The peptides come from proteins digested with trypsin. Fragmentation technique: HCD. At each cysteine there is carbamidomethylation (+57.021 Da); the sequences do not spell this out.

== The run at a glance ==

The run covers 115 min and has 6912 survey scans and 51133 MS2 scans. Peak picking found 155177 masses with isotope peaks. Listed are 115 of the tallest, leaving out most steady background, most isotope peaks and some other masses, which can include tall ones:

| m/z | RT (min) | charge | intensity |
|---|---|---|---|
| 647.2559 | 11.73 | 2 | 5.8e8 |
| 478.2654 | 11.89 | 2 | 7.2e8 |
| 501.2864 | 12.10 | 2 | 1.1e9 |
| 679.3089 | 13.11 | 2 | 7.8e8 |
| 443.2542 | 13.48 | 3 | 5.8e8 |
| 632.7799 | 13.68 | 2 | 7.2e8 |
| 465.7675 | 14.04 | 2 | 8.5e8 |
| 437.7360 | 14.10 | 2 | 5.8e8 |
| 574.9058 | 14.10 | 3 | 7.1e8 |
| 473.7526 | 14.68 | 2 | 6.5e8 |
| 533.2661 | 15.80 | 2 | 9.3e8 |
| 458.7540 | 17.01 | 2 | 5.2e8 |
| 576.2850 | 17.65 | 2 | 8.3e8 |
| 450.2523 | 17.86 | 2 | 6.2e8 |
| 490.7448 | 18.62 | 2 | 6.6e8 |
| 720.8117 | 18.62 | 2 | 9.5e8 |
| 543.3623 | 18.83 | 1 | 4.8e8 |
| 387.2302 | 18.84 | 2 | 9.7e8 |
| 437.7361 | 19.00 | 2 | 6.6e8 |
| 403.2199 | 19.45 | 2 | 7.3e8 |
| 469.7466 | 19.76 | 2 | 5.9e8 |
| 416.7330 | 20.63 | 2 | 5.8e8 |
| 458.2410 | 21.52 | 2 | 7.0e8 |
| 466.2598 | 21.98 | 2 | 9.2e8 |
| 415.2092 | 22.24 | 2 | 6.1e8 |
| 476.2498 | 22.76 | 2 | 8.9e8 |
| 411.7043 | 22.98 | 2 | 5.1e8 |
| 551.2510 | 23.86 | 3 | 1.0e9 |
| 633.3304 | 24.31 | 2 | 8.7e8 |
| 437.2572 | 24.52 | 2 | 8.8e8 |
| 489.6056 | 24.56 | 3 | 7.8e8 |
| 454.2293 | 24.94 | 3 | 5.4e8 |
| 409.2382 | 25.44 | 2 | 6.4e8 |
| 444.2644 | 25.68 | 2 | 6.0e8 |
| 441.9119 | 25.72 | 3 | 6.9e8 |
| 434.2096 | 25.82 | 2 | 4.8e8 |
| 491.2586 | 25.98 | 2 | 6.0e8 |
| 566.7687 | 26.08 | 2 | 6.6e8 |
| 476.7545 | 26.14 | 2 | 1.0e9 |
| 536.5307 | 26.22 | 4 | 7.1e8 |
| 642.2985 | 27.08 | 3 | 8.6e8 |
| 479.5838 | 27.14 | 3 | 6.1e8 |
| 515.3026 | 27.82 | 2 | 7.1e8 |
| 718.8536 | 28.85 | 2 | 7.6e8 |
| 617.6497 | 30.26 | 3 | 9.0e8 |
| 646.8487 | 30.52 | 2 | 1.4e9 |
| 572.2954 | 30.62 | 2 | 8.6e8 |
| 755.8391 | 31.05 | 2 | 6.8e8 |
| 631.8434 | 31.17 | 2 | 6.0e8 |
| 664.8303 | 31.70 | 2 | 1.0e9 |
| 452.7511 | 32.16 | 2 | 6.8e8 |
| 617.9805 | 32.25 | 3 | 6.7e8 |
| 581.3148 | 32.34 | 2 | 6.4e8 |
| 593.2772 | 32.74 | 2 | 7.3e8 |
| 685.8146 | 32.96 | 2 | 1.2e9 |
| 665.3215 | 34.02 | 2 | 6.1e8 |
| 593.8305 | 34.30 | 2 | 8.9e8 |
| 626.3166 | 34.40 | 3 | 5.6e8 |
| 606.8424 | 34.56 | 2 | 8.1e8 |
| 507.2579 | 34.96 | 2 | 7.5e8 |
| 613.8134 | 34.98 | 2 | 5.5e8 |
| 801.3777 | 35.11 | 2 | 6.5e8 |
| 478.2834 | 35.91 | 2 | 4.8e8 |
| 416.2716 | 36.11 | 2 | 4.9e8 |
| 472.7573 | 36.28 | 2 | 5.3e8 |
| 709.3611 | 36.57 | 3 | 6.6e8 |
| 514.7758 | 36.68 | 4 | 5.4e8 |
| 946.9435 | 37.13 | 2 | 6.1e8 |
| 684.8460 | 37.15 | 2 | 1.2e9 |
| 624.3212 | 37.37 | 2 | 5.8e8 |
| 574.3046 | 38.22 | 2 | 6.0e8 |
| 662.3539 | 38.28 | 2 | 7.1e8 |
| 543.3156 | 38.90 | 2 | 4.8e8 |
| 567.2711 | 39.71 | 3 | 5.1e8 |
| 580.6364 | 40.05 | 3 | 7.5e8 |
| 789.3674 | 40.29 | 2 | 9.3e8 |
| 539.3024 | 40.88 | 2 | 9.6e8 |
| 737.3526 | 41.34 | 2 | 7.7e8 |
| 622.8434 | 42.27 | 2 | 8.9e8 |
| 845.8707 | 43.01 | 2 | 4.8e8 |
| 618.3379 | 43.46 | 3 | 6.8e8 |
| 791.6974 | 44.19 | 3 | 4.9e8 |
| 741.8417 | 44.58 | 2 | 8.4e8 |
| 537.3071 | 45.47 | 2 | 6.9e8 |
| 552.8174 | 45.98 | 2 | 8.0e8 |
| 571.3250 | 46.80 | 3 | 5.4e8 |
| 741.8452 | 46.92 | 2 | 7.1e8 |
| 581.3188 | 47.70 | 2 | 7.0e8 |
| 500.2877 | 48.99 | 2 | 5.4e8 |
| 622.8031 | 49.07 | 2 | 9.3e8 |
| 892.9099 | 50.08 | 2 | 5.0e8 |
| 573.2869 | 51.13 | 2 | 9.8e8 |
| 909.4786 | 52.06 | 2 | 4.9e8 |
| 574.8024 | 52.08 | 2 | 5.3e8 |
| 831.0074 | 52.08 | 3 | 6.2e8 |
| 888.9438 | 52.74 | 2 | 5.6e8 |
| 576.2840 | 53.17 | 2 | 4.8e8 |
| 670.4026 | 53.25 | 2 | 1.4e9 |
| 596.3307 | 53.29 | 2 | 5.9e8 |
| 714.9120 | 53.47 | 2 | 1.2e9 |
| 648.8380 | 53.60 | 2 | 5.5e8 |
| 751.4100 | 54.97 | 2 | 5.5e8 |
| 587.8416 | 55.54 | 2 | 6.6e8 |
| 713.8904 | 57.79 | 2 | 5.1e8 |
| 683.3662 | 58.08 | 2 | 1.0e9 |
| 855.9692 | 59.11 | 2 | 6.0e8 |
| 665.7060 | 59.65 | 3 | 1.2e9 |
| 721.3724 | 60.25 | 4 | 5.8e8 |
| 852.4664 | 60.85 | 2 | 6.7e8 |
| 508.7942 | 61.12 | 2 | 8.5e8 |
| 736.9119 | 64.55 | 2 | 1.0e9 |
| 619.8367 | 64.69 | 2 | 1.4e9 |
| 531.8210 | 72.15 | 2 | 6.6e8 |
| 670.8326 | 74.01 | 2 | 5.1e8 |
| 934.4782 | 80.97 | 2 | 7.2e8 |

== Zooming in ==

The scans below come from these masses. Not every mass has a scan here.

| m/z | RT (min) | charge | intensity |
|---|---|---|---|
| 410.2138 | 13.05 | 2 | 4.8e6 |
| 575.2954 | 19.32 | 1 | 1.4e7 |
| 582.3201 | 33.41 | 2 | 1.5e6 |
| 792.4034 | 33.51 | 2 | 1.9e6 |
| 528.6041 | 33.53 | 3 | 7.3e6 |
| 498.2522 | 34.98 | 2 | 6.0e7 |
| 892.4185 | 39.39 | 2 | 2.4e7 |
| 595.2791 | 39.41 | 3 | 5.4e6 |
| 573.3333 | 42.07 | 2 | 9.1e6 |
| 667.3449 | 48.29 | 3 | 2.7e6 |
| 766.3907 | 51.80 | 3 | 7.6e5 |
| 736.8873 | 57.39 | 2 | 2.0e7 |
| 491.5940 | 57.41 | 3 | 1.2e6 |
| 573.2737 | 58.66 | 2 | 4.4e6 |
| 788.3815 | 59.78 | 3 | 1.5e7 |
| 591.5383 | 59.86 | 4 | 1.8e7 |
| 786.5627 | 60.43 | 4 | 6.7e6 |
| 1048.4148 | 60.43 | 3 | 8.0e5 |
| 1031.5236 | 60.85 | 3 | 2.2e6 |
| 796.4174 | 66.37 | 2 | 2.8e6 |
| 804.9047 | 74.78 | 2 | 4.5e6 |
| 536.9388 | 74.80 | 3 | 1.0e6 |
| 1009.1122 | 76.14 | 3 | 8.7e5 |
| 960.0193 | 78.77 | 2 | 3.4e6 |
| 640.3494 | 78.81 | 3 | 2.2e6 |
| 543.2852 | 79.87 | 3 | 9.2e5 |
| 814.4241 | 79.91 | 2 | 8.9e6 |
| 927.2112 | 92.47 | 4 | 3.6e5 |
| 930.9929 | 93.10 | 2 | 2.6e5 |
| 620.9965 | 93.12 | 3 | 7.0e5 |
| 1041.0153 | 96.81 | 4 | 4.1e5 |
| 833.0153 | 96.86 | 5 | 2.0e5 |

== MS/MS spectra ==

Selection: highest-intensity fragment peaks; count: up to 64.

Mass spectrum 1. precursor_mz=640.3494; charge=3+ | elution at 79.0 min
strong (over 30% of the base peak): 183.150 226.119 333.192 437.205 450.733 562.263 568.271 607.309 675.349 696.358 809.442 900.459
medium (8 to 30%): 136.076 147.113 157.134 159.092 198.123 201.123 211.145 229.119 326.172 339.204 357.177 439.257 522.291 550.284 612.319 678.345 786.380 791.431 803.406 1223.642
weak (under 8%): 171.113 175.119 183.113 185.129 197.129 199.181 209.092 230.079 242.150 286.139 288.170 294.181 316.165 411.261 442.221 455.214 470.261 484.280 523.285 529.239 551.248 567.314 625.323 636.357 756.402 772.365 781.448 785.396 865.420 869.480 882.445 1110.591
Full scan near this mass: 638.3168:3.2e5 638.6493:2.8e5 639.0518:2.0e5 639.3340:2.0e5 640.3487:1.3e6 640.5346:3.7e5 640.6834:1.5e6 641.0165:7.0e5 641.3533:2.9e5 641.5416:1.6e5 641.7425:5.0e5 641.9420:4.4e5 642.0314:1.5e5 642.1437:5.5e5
Peak identities:
147.113  y1
333.192  y2
562.263  y5
675.349  y6
803.406  y7
900.459  y8
450.733  y8^2
1110.591  y10
455.214  b4
625.323  b6
696.358  b7
809.442  b8
316.165  y2-NH3
785.396  y7-H2O
786.380  y7-NH3
882.445  y8-H2O
442.221  y8-NH3^2
209.092  b2-H2O
437.205  b4-H2O
550.284  b5-H2O
607.309  b6-H2O
678.345  b7-H2O
791.431  b8-H2O
781.448  a8
157.134  internal-AL-CO
171.113  internal-IG
183.150  internal-PI-CO
185.129  internal-AL
198.123  internal-PQ-CO
201.123  internal-ID-CO
211.145  internal-PI
226.119  internal-PQ
229.119  internal-ID
230.079  internal-GGD
242.150  internal-QL
286.139  internal-DIG
326.172  internal-PID
339.204  internal-IPQ
357.177  internal-DIGA
439.257  internal-PIDI
567.314  internal-PIDIGA
568.271  internal-PQLGGD
159.092  W immonium
Possible peptides:
1. EPIDIGALPIPQLGGDWK	99%

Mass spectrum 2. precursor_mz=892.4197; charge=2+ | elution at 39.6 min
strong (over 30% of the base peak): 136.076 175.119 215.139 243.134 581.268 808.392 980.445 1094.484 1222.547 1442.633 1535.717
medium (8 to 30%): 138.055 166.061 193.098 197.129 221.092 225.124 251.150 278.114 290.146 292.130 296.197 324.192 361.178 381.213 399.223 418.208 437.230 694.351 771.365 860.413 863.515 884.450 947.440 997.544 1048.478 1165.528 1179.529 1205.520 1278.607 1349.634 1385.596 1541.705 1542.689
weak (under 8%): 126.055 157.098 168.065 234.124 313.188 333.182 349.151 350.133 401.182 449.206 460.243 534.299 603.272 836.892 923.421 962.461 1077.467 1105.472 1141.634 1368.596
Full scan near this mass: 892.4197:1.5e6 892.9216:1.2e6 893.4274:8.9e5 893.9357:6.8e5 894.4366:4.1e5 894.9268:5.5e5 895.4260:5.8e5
Peak identities:
175.119  y1
290.146  y2
418.208  y3
581.268  y4
694.351  y5
808.392  y6
923.421  y7
980.445  y8
1094.484  y9
1165.528  y10
1222.547  y11
1385.596  y12
1442.633  y13
1541.705  y14
243.134  b2
399.223  b4
401.182  y3-NH3
1077.467  y9-NH3
1205.520  y11-NH3
603.272  y11-NH3^2
1368.596  y12-NH3
225.124  b2-H2O
324.192  b3-H2O
381.213  b4-H2O
215.139  a2
157.098  internal-VG
193.098  internal-GY-CO
221.092  internal-GY
278.114  internal-GYG
292.130  internal-YQ
349.151  internal-GYGA
136.076  Y immonium
Possible peptides:
1. ELVGYGANGDNIYQDR	99%

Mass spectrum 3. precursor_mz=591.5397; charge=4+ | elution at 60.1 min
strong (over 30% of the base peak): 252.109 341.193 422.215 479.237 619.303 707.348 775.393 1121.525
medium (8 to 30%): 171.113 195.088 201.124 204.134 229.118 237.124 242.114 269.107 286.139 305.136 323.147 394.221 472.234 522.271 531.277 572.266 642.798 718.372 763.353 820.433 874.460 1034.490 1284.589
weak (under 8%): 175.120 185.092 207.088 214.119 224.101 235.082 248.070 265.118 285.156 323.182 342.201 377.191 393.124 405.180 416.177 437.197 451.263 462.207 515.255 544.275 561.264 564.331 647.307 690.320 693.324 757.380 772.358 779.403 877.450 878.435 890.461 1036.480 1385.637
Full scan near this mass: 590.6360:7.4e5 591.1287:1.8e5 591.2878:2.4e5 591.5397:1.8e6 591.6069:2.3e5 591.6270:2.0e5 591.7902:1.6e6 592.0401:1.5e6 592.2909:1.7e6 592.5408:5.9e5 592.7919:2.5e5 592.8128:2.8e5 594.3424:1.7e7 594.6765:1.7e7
Peak identities:
204.134  y2
341.193  y3
472.234  y4
619.303  y5
718.372  y6
775.393  y7
874.460  y8
1034.490  y9
1121.525  y10
561.264  y10^2
1284.589  y11
642.798  y11^2
1385.637  y12
693.324  y12^2
772.358  y14^2
252.109  b2
323.147  b3
422.215  b4
479.237  b5
707.348  b7
820.433  b8
877.450  b9
323.182  y3-H2O
763.353  y14-H2O^2
235.082  b2-NH3
305.136  b3-H2O
462.207  b5-NH3
690.320  b7-NH3
531.277  b11-H2O^2
394.221  a4
171.113  internal-AV
195.088  internal-HG
201.124  internal-ID-CO
229.118  internal-ID
237.124  internal-TY-CO
248.070  internal-SC
265.118  internal-TY
269.107  internal-MH
285.156  internal-NAV
286.139  internal-GID
342.201  internal-IDL
416.177  internal-FMH
Possible peptides:
1. HNAVGIDLGTTYSCVGVFMHGK	99%

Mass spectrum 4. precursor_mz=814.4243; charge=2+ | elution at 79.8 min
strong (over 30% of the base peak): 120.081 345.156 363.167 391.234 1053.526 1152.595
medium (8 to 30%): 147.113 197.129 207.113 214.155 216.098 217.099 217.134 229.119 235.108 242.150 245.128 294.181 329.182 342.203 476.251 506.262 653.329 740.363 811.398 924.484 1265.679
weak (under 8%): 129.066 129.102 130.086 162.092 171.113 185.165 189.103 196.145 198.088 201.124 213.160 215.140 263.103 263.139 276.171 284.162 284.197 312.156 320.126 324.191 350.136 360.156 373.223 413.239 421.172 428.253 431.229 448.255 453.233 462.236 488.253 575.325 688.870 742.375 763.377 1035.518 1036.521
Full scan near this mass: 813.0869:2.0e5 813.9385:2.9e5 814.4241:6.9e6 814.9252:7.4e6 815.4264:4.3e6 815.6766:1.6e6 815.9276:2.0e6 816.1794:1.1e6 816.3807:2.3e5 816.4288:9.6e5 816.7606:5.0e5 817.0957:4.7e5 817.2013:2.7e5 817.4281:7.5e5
Peak identities:
147.113  y1
294.181  y2
391.234  y3
506.262  y4
653.329  y5
740.363  y6
811.398  y7
924.484  y8
1053.526  y9
1152.595  y10
1265.679  y11
235.108  b2
363.167  b3
476.251  b4
575.325  b5
129.102  y1-H2O
130.086  y1-NH3
276.171  y2-H2O
373.223  y3-H2O
488.253  y4-H2O
1035.518  y9-H2O
217.099  b2-H2O
345.156  b3-H2O
207.113  a2
448.255  a4
185.165  internal-IV-CO
198.088  internal-SQ-H2O
201.124  internal-VE-CO
213.160  internal-IV
214.155  internal-QI-CO
216.098  internal-SQ
217.134  internal-PF-CO
229.119  internal-VE
242.150  internal-QI
245.128  internal-PF
263.103  internal-FD
324.191  internal-IVE-H2O
329.182  internal-SQI
342.203  internal-IVE
350.136  internal-SFD
360.156  internal-FDP
413.239  internal-VELA
421.172  internal-ASFD
428.253  internal-SQIV
120.081  F immonium
1036.521  y9-H2O+i
Possible peptides:
1. FSQIVELASFDPFK	99%

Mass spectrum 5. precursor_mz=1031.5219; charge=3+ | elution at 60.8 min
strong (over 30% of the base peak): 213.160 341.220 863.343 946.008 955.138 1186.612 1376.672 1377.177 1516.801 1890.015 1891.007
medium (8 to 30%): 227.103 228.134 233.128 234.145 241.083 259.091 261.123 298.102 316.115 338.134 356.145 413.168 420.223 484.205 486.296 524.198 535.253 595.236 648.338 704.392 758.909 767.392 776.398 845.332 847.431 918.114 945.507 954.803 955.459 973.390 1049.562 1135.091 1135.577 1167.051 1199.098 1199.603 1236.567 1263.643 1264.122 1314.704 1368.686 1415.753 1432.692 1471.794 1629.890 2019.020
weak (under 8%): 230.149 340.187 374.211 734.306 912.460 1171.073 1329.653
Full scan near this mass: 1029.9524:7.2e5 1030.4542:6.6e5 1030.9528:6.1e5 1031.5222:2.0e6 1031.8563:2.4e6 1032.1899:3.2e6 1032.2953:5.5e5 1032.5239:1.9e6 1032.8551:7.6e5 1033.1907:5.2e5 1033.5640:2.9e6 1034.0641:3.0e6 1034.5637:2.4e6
Peak identities:
234.145  y2
420.223  y3
535.253  y4
648.338  y5
776.398  y6
847.431  y7
1186.612  y10
1314.704  y11
1415.753  y12
1516.801  y13
758.909  y13^2
1629.890  y14
1890.015  y16
945.507  y16^2
1199.098  y21^2
1376.672  y24^2
918.114  y24^3
213.160  b2
341.220  b3
227.103  internal-PE
228.134  internal-VQ
230.149  internal-TK
233.128  internal-PY-CO
241.083  internal-EE-H2O
259.091  internal-EE
261.123  internal-PY
298.102  internal-EEG-H2O
316.115  internal-EEG
338.134  internal-PEE-H2O
340.187  internal-PEL
356.145  internal-PEE
374.211  internal-PYI
413.168  internal-PEEG
484.205  internal-QPEE
946.008  y16^2+i
1199.603  y21^2+i
1377.177  y24^2+i
1891.007  y16+i
Possible peptides:
1. IVQPEEGASYEPYITTKPELAQIDWSK	99%

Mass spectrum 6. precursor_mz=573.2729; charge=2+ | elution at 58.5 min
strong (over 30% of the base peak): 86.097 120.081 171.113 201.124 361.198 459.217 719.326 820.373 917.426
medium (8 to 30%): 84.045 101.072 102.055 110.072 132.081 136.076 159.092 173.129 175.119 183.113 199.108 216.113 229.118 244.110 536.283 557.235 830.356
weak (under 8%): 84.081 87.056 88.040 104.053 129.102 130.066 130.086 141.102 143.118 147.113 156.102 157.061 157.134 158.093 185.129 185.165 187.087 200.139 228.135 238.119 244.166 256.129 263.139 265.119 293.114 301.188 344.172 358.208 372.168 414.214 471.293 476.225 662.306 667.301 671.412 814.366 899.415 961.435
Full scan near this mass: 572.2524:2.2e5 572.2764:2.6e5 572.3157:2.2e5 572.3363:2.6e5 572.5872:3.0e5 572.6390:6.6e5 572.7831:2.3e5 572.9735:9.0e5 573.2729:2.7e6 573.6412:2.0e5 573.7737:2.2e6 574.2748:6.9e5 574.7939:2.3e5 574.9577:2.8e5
Peak identities:
175.119  y1
361.198  y2
476.225  y3
662.306  y4
719.326  y5
820.373  y6
917.426  y7
459.217  y7^2
229.118  b2
158.093  y1-NH3
344.172  y2-NH3
899.415  y7-H2O
88.040  a1
201.124  a2
171.113  internal-PT-CO
199.108  internal-PT
216.113  internal-GW-CO
238.119  internal-PTG-H2O
244.110  internal-GW
256.129  internal-PTG
557.235  internal-PTGWD
86.097  L/I immonium
159.092  W immonium
Possible peptides:
1. DLPTGWDWR	99%

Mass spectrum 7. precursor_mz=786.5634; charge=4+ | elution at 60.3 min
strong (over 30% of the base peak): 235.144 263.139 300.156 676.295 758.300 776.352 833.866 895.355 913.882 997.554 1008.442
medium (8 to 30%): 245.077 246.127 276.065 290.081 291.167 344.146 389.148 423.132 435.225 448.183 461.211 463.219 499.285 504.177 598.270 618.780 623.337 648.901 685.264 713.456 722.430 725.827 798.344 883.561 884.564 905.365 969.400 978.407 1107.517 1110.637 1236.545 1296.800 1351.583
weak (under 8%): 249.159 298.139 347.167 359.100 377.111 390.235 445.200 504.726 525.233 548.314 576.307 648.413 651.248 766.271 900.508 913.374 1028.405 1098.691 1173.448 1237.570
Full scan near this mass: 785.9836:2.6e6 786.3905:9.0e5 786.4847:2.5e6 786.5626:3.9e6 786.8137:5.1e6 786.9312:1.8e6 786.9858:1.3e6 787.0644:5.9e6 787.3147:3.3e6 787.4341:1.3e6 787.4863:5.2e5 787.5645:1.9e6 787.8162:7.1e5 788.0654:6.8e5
Peak identities:
347.167  y3
461.211  y4
598.270  y5
758.300  y6
895.355  y7
448.183  y7^2
1008.442  y8
504.726  y8^2
1107.517  y9
1236.545  y10
618.780  y10^2
1351.583  y11
676.295  y11^2
725.827  y12^2
776.352  y13^2
833.866  y14^2
913.882  y15^2
978.407  y16^2
1173.448  y19^2
263.139  b2
525.233  b4
685.264  b5
798.344  b6
913.374  b7
1028.405  b8
905.365  y15-NH3^2
969.400  y16-H2O^2
235.144  a2
245.077  internal-DE
276.065  internal-DC
290.081  internal-CE
344.146  internal-LDD
359.100  internal-CDT-H2O
377.111  internal-CDT
389.148  internal-DCL
423.132  internal-FDC
504.177  internal-DCLD
Possible peptides:
1. YVFDCLDDCECDTVDEVIHCHNGDR	99%

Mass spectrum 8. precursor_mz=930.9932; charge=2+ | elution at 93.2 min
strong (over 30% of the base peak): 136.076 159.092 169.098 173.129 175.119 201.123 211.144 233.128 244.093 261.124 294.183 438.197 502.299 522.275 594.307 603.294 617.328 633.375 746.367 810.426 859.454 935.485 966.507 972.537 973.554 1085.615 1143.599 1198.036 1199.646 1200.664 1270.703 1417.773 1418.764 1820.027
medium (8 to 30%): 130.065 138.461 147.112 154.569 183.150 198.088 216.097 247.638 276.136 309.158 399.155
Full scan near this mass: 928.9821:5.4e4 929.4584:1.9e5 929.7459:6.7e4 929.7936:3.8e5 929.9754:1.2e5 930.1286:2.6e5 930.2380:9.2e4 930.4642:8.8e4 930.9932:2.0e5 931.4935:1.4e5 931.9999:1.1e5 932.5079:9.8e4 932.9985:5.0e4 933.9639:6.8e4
Peak identities:
175.119  y1
502.299  y4
617.328  y5
746.367  y6
859.454  y7
972.537  y8
1085.615  y9
1270.703  y11
1417.773  y12
201.123  b2
173.129  a2
Possible peptides:
1. SIDQFANLILEDVVER	99%

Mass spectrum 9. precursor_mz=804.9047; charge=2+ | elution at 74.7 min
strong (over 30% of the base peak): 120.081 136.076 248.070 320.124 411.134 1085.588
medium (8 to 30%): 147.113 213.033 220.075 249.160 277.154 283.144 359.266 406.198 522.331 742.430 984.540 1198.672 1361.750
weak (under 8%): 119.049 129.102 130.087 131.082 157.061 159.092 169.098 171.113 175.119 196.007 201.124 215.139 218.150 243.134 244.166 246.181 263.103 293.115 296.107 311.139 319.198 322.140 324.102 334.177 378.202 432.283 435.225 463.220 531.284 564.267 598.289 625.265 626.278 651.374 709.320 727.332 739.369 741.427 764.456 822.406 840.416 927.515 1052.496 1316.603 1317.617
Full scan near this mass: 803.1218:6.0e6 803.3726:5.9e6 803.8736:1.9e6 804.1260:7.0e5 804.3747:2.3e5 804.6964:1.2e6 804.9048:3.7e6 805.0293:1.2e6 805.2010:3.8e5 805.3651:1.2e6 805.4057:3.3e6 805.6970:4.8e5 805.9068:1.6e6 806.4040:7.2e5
Peak identities:
147.113  y1
246.181  y2
359.266  y3
522.331  y4
651.374  y5
764.456  y6
927.515  y7
984.540  y8
1085.588  y9
1198.672  y10
248.070  b2
411.134  b3
625.265  b5
129.102  y1-H2O
130.087  y1-NH3
220.075  a2
215.139  internal-LT
243.134  internal-LE
249.160  internal-YL-CO
277.154  internal-YL
293.115  internal-EY
296.107  internal-CY-CO
322.140  internal-TGY
324.102  internal-CY
334.177  internal-GYL
378.202  internal-YLT
406.198  internal-YLE
435.225  internal-YLTG
463.220  internal-GYLE
136.076  Y immonium
Possible peptides:
1. SCYLTGYLEYLVK	99%

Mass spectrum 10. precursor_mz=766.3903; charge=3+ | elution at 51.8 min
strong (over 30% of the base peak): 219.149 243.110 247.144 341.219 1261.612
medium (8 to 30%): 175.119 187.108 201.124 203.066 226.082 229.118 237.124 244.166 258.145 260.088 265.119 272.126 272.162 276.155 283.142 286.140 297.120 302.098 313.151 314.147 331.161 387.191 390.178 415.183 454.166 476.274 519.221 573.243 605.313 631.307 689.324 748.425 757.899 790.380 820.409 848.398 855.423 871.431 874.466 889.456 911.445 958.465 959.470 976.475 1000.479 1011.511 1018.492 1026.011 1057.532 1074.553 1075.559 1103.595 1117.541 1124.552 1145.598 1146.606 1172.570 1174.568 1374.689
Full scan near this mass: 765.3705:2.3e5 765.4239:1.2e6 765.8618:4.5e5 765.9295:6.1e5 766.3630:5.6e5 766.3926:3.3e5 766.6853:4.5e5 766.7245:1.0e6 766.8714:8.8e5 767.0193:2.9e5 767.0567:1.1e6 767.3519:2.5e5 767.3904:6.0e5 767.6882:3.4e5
Peak identities:
276.155  y2
476.274  y4
605.313  y5
1124.552  y9
1261.612  y10
631.307  y10^2
1374.689  y11
855.423  y14^2
976.475  y16^2
1026.011  y17^2
247.144  b2
790.380  b13^2
911.445  b15^2
1011.511  b17^2
258.145  y2-H2O
219.149  a2
314.147  internal-NQA
Possible peptides:
1. VFVNQAYTIHQDYLETVEK	99%

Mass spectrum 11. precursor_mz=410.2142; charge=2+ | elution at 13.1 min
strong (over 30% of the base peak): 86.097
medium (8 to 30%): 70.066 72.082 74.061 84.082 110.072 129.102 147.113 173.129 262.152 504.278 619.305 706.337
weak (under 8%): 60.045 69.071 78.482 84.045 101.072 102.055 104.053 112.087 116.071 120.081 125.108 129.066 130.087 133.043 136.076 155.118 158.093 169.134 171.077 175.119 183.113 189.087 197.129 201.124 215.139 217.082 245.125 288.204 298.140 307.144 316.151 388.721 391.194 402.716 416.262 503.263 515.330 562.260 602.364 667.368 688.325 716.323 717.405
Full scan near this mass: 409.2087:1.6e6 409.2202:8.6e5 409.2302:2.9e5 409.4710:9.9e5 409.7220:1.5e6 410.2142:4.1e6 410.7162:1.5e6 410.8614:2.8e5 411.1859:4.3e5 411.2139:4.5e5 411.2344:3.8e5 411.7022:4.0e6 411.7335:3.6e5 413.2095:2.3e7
Peak identities:
175.119  y1
262.152  y2
391.194  y3
504.278  y4
619.305  y5
706.337  y6
201.124  b2
316.151  b3
158.093  y1-NH3
245.125  y2-NH3
688.325  y6-H2O
183.113  b2-H2O
298.140  b3-H2O
173.129  a2
189.087  internal-ES-CO
217.082  internal-ES
60.045  S immonium
84.045  E-H2O immonium
86.097  L/I immonium
102.055  E immonium
112.087  R-NH3 immonium
Possible peptides:
1. LSDLESR	99%

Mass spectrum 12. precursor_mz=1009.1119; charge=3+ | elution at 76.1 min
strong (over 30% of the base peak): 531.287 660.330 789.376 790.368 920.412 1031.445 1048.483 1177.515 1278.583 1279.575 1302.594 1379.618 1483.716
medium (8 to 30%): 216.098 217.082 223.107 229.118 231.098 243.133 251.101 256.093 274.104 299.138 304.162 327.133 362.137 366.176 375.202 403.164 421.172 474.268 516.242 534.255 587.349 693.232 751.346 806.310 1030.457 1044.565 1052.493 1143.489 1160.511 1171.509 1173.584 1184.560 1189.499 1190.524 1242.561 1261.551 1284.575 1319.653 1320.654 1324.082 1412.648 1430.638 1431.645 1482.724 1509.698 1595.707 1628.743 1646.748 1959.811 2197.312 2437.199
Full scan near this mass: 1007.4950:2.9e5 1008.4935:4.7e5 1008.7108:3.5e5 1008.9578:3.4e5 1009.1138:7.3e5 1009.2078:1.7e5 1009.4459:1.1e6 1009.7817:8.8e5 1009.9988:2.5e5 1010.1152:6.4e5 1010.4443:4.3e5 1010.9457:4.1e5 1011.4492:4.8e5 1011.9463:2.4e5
Peak identities:
304.162  y2
531.287  y4
660.330  y5
789.376  y6
920.412  y7
1048.483  y8
1177.515  y9
1278.583  y10
1379.618  y11
1595.707  y13
217.082  b2
1189.499  b10
1302.594  b11
1430.638  b12
1646.748  b14
1030.457  y8-H2O
1031.445  y8-NH3
1160.511  y9-NH3
1261.551  y10-NH3
362.137  b3-H2O
693.232  b6-H2O
806.310  b7-H2O
1171.509  b10-H2O
1284.575  b11-H2O
1412.648  b12-H2O
1959.811  b17-H2O
216.098  internal-QS
223.107  internal-SY-CO
229.118  internal-DI
231.098  internal-ET
243.133  internal-EL
251.101  internal-SY
366.176  internal-VHE
1431.645  b12+i
Possible peptides:
1. ESYSEDIVHELQSETTEQMEENLER	99%
Probable co-eluting peptide: DGTFIYFEDNAGVIVNNK, charge 2, m/z 1008.49; its peaks: b3 274.104, y3 375.202, b4 421.172, y4 474.268, b5 534.255, y5 587.349, y13 1482.724

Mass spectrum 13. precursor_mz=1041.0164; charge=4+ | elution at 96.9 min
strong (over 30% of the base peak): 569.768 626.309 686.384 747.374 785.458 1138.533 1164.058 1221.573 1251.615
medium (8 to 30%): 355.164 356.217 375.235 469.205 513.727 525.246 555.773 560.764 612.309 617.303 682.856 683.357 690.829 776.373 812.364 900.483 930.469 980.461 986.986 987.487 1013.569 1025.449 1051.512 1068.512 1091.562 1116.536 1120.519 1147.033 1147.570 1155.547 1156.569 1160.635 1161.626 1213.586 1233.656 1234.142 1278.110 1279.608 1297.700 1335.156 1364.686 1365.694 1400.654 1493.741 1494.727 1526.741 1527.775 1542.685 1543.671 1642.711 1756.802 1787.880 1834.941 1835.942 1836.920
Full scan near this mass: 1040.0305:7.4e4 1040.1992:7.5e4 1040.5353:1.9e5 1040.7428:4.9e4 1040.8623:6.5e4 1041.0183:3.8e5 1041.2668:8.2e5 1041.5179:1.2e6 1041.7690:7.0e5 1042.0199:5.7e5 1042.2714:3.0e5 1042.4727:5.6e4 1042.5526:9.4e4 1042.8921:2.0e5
Peak identities:
375.235  y3
686.384  y6
785.458  y7
900.483  y8
1013.569  y9
1160.635  y10
1297.700  y11
1526.741  y13
1787.880  y15
986.986  y17^2
1164.058  y20^2
776.373  y20^3
1221.573  y21^2
1278.110  y22^2
812.364  b9
980.461  b11
1138.533  b13
569.768  b13^2
1251.615  b14
626.309  b14^2
1364.686  b15
682.856  b15^2
1493.741  b16
747.374  b16^2
1834.941  b19
525.246  b12-H2O^2
1120.519  b13-H2O
560.764  b13-H2O^2
617.303  b14-H2O^2
355.164  internal-PEQ
356.217  internal-LLE
469.205  internal-PEQN
683.357  b15^2+i
987.487  y17^2+i
1365.694  b15+i
1835.942  b19+i
Possible peptides:
1. IGGAGFHGDPASALLELLDPEQNANFNDHFLDVPVDLSR	99%

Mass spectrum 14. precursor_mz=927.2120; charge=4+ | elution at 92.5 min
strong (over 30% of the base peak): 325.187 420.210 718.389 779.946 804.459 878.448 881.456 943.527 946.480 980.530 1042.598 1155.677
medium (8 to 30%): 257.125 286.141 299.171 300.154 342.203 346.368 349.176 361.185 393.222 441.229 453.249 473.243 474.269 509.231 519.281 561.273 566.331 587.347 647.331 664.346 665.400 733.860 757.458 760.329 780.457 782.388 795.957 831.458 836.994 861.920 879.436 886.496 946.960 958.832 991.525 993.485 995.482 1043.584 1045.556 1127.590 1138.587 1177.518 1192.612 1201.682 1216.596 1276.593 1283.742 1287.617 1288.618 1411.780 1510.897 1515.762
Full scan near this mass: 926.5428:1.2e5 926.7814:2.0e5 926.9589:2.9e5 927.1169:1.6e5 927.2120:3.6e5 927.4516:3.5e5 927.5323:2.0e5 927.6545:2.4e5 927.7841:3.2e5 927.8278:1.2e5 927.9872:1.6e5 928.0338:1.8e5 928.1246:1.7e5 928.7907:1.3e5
Peak identities:
349.176  y3
420.210  y4
519.281  y5
647.331  y6
831.458  y8
946.480  y9
1045.556  y10
342.203  b3
Possible peptides:
1. IIDLFGQLQTAVNEASPLACEGTDDVDALQVASDK isolated at M+2	55%
2. something else	45%

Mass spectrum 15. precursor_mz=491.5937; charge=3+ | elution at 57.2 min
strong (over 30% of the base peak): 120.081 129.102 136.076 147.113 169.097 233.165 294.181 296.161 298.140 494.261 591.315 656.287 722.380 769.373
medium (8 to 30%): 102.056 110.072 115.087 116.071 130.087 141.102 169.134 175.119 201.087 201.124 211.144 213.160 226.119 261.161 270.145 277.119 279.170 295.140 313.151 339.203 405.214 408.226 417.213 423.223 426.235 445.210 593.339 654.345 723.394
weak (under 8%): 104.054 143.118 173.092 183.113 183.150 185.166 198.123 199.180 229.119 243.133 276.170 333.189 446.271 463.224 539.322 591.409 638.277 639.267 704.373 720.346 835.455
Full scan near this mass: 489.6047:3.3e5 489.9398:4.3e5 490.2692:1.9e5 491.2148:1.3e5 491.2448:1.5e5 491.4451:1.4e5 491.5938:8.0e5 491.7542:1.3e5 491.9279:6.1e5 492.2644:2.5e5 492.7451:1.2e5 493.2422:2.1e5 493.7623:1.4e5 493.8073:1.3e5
Peak identities:
147.113  y1
294.181  y2
423.223  y3
494.261  y4
591.315  y5
296.161  y5^2
211.144  b2
339.203  b3
426.235  b4
539.322  b5
654.345  b6
769.373  b7
129.102  y1-H2O
130.087  y1-NH3
276.170  y2-H2O
405.214  y3-H2O
408.226  b4-H2O
183.150  a2
141.102  internal-PA-CO
169.097  internal-PA
173.092  internal-AE-CO
183.113  internal-SL-H2O
198.123  internal-PQ-CO
201.087  internal-AE
201.124  internal-SL
226.119  internal-PQ
229.119  internal-LD
277.119  internal-EF
295.140  internal-PQS-H2O
298.140  internal-PAE
313.151  internal-PQS
445.210  internal-PAEF
656.287  internal-PQSLDD
102.056  E immonium
120.081  F immonium
Possible peptides:
1. LPQSLDDIPAEFK	99%

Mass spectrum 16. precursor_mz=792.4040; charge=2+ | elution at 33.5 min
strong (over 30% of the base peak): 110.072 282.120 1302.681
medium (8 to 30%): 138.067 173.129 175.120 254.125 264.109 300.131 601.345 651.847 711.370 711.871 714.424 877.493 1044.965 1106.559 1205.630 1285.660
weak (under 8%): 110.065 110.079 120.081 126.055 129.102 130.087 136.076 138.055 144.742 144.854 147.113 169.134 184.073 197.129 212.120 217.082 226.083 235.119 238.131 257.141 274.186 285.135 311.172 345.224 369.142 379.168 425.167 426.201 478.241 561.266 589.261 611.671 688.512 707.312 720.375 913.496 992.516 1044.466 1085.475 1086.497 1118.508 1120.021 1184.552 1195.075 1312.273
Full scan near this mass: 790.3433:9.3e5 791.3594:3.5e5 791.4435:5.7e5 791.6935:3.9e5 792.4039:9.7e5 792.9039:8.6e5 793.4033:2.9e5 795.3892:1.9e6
Peak identities:
175.120  y1
274.186  y2
345.224  y3
601.345  y5
714.424  y6
877.493  y7
992.516  y8
1106.559  y9
1205.630  y10
1302.681  y11
651.847  y11^2
720.375  y12^2
282.120  b3
379.168  b4
478.241  b5
707.312  b7
1285.660  y11-NH3
711.370  y12-H2O^2
264.109  b3-H2O
254.125  a3
169.134  internal-PV-CO
197.129  internal-PV
235.119  internal-HP
311.172  internal-PVN
426.201  internal-PVND
589.261  internal-PVNDY
110.072  H immonium
136.076  Y immonium
711.871  y12-H2O^2+i
Possible peptides:
1. SGHPVNDYIQQAVR	99%

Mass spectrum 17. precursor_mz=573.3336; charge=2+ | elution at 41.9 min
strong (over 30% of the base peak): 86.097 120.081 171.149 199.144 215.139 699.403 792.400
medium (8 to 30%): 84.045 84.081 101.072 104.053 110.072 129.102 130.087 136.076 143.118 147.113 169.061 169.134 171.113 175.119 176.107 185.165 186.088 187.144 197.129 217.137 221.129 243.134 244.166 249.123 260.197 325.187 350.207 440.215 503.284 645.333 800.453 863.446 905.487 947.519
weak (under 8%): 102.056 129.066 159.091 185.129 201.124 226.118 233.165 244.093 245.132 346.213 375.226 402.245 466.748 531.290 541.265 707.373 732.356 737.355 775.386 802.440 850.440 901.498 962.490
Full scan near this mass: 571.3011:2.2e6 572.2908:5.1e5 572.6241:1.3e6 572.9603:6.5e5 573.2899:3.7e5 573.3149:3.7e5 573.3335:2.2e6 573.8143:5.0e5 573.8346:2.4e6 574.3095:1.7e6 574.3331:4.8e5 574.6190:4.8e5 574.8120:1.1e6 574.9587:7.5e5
Peak identities:
147.113  y1
260.197  y2
375.226  y3
503.284  y4
699.403  y6
350.207  y6^2
800.453  y7
947.519  y8
199.144  b2
346.213  b3
129.102  y1-H2O
130.087  y1-NH3
171.149  a2
169.134  internal-PV-CO
197.129  internal-PV
221.129  internal-FT-CO
244.093  internal-QD
249.123  internal-FT
325.187  internal-PVQ
440.215  internal-PVQD
84.045  Q-NH3 immonium
84.081  K-NH3 immonium
86.097  L/I immonium
101.072  Q immonium
120.081  F immonium
Possible peptides:
1. VVFTPVQDLK	99%

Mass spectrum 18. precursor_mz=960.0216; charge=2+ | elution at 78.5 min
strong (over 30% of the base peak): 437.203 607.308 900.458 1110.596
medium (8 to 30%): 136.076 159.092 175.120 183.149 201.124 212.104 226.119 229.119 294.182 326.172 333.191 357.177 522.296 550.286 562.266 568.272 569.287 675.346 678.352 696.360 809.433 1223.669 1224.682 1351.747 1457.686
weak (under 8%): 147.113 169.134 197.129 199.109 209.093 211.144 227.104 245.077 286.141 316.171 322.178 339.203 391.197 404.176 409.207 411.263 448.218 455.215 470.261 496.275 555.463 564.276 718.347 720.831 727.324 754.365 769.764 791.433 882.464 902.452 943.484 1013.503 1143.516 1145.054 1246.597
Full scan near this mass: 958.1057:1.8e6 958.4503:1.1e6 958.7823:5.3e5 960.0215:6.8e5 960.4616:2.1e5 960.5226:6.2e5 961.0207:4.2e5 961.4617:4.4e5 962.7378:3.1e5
Same neutral mass as scan 1, in a different charge state and at about the same time. The peaks in common include that scan's b7, b8, y1, y2, y5, y6, y8 and y10.
Peak identities:
147.113  y1
333.191  y2
448.218  y3
562.266  y5
675.346  y6
900.458  y8
1110.596  y10
1223.669  y11
1351.747  y13
227.104  b2
455.215  b4
696.360  b7
809.433  b8
316.171  y2-NH3
882.464  y8-H2O
209.093  b2-H2O
322.178  b3-H2O
437.203  b4-H2O
550.286  b5-H2O
607.308  b6-H2O
678.352  b7-H2O
791.433  b8-H2O
199.109  a2
183.149  internal-PI-CO
201.124  internal-ID-CO
211.144  internal-PI
226.119  internal-PQ
229.119  internal-ID
286.141  internal-DIG
326.172  internal-PID
339.203  internal-IPQ
357.177  internal-DIGA
496.275  internal-PIDIG
568.272  internal-PQLGGD
159.092  W immonium
1224.682  y11+i
Possible peptides:
1. EPIDIGALPIPQLGGDWK	99%

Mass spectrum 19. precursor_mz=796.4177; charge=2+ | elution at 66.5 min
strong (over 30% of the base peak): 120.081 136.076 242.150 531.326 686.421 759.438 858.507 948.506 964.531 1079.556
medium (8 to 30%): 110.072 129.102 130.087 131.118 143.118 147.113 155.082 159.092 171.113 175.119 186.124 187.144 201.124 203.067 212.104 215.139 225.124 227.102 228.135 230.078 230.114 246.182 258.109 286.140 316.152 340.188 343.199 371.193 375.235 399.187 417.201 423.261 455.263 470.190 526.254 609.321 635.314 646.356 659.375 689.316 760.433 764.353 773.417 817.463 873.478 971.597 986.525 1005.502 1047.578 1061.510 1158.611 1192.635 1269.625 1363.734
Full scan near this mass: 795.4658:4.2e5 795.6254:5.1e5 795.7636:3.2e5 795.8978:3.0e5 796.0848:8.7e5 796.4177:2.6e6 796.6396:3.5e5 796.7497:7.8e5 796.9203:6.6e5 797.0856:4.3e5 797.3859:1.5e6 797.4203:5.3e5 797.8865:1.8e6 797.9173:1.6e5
Peak identities:
147.113  y1
423.261  y3
609.321  y5
948.506  y8
1047.578  y9
203.067  b2
316.152  b3
417.201  b4
129.102  y1-H2O
130.087  y1-NH3
1158.611  y10-NH3
399.187  b4-H2O
340.188  internal-PEL
343.199  internal-LTQ
526.254  internal-PELAD
689.316  internal-PELADY
136.076  Y immonium
Possible peptides:
1. SDLTQVPELADYLK	99%
Probable co-eluting peptide: AVGNIVTGTDEQTQLVLDSGVLR, charge 3, m/z 795.76; its peaks: b2 171.113, y1 175.119, b3 228.135, b5 455.263, y5 531.326, y6 646.356, y7 759.438, y8 858.507, y9 971.597

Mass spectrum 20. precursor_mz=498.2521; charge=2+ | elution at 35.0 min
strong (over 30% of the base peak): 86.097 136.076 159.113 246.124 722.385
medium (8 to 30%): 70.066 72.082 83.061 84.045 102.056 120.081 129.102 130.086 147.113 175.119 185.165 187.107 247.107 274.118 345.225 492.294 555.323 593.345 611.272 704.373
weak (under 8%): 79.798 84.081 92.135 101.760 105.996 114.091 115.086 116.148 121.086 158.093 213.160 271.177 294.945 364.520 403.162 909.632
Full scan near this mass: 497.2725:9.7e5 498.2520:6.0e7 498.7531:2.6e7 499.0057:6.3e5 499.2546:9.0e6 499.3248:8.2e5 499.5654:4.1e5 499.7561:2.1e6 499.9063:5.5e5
Peak identities:
175.119  y1
593.345  y5
722.385  y6
274.118  b2
403.162  b3
158.093  y1-NH3
704.373  y6-H2O
246.124  a2
84.045  E-H2O immonium
86.097  L/I immonium
102.056  E immonium
120.081  F immonium
Possible peptides:
1. LCEGTLFR	35%
2. something else	65%

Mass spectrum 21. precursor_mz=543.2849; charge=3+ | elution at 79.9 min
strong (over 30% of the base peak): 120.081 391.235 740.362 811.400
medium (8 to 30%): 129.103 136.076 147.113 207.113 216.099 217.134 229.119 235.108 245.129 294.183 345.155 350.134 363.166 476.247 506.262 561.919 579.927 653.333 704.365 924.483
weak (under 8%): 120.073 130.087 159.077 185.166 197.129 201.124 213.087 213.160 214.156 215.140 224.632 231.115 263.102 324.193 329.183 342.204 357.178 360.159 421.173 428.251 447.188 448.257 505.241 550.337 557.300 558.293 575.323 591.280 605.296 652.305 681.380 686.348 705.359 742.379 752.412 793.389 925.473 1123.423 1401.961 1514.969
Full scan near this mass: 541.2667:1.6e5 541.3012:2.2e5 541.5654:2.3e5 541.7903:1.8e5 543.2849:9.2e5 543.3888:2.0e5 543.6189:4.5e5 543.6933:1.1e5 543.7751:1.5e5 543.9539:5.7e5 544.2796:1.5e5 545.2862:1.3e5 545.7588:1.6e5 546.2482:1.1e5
The same neutral mass as scan 4, in a different charge state and at about the same time. Recurring here: that scan's y1, y2, y3, y4, y5, y6, y7 and y8.
Peak identities:
147.113  y1
294.183  y2
391.235  y3
506.262  y4
653.333  y5
740.362  y6
811.400  y7
924.483  y8
235.108  b2
363.166  b3
476.247  b4
575.323  b5
704.365  b6
129.103  y1-H2O
130.087  y1-NH3
793.389  y7-H2O
345.155  b3-H2O
558.293  b5-NH3
686.348  b6-H2O
207.113  a2
448.257  a4
159.077  internal-AS
185.166  internal-IV-CO
201.124  internal-VE-CO
213.087  internal-DP
213.160  internal-IV
216.099  internal-SQ
217.134  internal-PF-CO
229.119  internal-VE
245.129  internal-PF
263.102  internal-FD
324.193  internal-IVE-H2O
329.183  internal-SQI
342.204  internal-IVE
350.134  internal-SFD
421.173  internal-ASFD
428.251  internal-SQIV
447.188  internal-SFDP
120.081  F immonium
Possible peptides:
1. FSQIVELASFDPFK	99%

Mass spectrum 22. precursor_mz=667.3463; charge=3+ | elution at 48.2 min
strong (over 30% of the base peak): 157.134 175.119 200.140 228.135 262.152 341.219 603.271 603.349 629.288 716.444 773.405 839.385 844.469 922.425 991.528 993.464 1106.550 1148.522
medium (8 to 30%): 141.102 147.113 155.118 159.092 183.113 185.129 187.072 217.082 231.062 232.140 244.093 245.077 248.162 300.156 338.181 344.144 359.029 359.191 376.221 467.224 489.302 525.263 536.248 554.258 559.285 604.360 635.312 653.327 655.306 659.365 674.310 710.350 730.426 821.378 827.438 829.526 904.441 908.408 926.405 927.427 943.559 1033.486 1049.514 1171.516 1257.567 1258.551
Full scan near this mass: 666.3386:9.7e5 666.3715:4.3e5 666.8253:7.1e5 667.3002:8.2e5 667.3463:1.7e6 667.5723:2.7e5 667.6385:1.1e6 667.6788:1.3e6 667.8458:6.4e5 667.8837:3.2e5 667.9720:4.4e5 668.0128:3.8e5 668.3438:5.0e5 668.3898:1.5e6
Peak identities:
147.113  y1
248.162  y2
376.221  y3
489.302  y4
603.349  y5
716.444  y6
829.526  y7
943.559  y8
338.181  b3
467.224  b4
554.258  b5
653.327  b6
710.350  b7
839.385  b8
1171.516  b11
359.191  y3-NH3
183.113  b2-H2O
536.248  b5-H2O
635.312  b6-H2O
821.378  b8-H2O
908.408  b9-H2O
341.219  internal-NLI
Possible peptides:
1. SIHESVGESMNLINLQTK	99%

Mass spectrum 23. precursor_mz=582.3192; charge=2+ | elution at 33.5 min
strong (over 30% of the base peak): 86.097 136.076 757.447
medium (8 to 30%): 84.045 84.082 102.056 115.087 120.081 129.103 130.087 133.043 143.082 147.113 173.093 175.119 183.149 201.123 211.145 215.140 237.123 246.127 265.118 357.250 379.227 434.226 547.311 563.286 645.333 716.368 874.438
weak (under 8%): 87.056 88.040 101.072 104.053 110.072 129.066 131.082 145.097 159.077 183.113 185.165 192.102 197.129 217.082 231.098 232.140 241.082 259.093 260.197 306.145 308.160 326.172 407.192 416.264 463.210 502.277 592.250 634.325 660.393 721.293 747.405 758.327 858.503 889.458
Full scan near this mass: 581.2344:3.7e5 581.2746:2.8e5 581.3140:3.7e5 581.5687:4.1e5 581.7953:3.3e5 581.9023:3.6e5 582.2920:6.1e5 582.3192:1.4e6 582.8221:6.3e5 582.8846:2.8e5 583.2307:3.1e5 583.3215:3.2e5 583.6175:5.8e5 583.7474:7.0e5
Peak identities:
147.113  y1
434.226  y4
547.311  y5
660.393  y6
757.447  y7
379.227  y7^2
143.082  b2
306.145  b3
407.192  b4
129.103  y1-H2O
130.087  y1-NH3
502.277  y9-H2O^2
115.087  a2
131.082  internal-SA-CO
159.077  internal-SA
183.113  internal-IS-H2O
183.149  internal-PL-CO
201.123  internal-IS
211.145  internal-PL
237.123  internal-YT-CO
265.118  internal-YT
84.045  E-H2O immonium
84.082  K-NH3 immonium
86.097  L/I immonium
102.056  E immonium
136.076  Y immonium
Possible peptides:
1. AAYTPLISAEK	99%

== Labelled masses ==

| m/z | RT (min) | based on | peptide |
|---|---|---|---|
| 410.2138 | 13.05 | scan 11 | LSDLESR |
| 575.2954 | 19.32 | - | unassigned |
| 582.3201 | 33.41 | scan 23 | AAYTPLISAEK |
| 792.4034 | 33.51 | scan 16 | SGHPVNDYIQQAVR |
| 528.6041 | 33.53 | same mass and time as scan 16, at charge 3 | SGHPVNDYIQQAVR |
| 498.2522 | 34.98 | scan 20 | LCEGTLFR (only a guess) |
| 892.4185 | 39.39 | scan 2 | ELVGYGANGDNIYQDR |
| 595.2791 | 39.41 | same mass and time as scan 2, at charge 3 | ELVGYGANGDNIYQDR |
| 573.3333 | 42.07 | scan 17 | VVFTPVQDLK |
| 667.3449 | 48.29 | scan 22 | SIHESVGESMNLINLQTK |
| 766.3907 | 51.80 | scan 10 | VFVNQAYTIHQDYLETVEK |
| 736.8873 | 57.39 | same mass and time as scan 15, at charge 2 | LPQSLDDIPAEFK |
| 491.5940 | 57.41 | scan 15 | LPQSLDDIPAEFK |
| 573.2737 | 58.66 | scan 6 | DLPTGWDWR |
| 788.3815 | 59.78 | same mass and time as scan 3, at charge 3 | HNAVGIDLGTTYSCVGVFMHGK |
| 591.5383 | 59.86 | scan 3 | HNAVGIDLGTTYSCVGVFMHGK |
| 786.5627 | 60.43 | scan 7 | YVFDCLDDCECDTVDEVIHCHNGDR |
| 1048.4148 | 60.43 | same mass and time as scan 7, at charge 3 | YVFDCLDDCECDTVDEVIHCHNGDR |
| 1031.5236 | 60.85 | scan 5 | IVQPEEGASYEPYITTKPELAQIDWSK |
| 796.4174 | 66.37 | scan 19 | SDLTQVPELADYLK |
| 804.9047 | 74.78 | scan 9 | SCYLTGYLEYLVK |
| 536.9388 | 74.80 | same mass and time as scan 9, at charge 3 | SCYLTGYLEYLVK |
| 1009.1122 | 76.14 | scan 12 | ESYSEDIVHELQSETTEQMEENLER |
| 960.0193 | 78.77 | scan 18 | EPIDIGALPIPQLGGDWK |
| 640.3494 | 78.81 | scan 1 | EPIDIGALPIPQLGGDWK |
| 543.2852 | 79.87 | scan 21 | FSQIVELASFDPFK |
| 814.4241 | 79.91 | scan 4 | FSQIVELASFDPFK |
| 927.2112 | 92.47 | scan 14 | IIDLFGQLQTAVNEASPLACEGTDDVDALQVASDK isolated at M+2 (uncertain) |
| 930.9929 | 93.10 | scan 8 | SIDQFANLILEDVVER |
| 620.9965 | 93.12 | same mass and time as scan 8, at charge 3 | SIDQFANLILEDVVER |
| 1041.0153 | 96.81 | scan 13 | IGGAGFHGDPASALLELLDPEQNANFNDHFLDVPVDLSR |
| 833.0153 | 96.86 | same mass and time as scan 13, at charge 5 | IGGAGFHGDPASALLELLDPEQNANFNDHFLDVPVDLSR |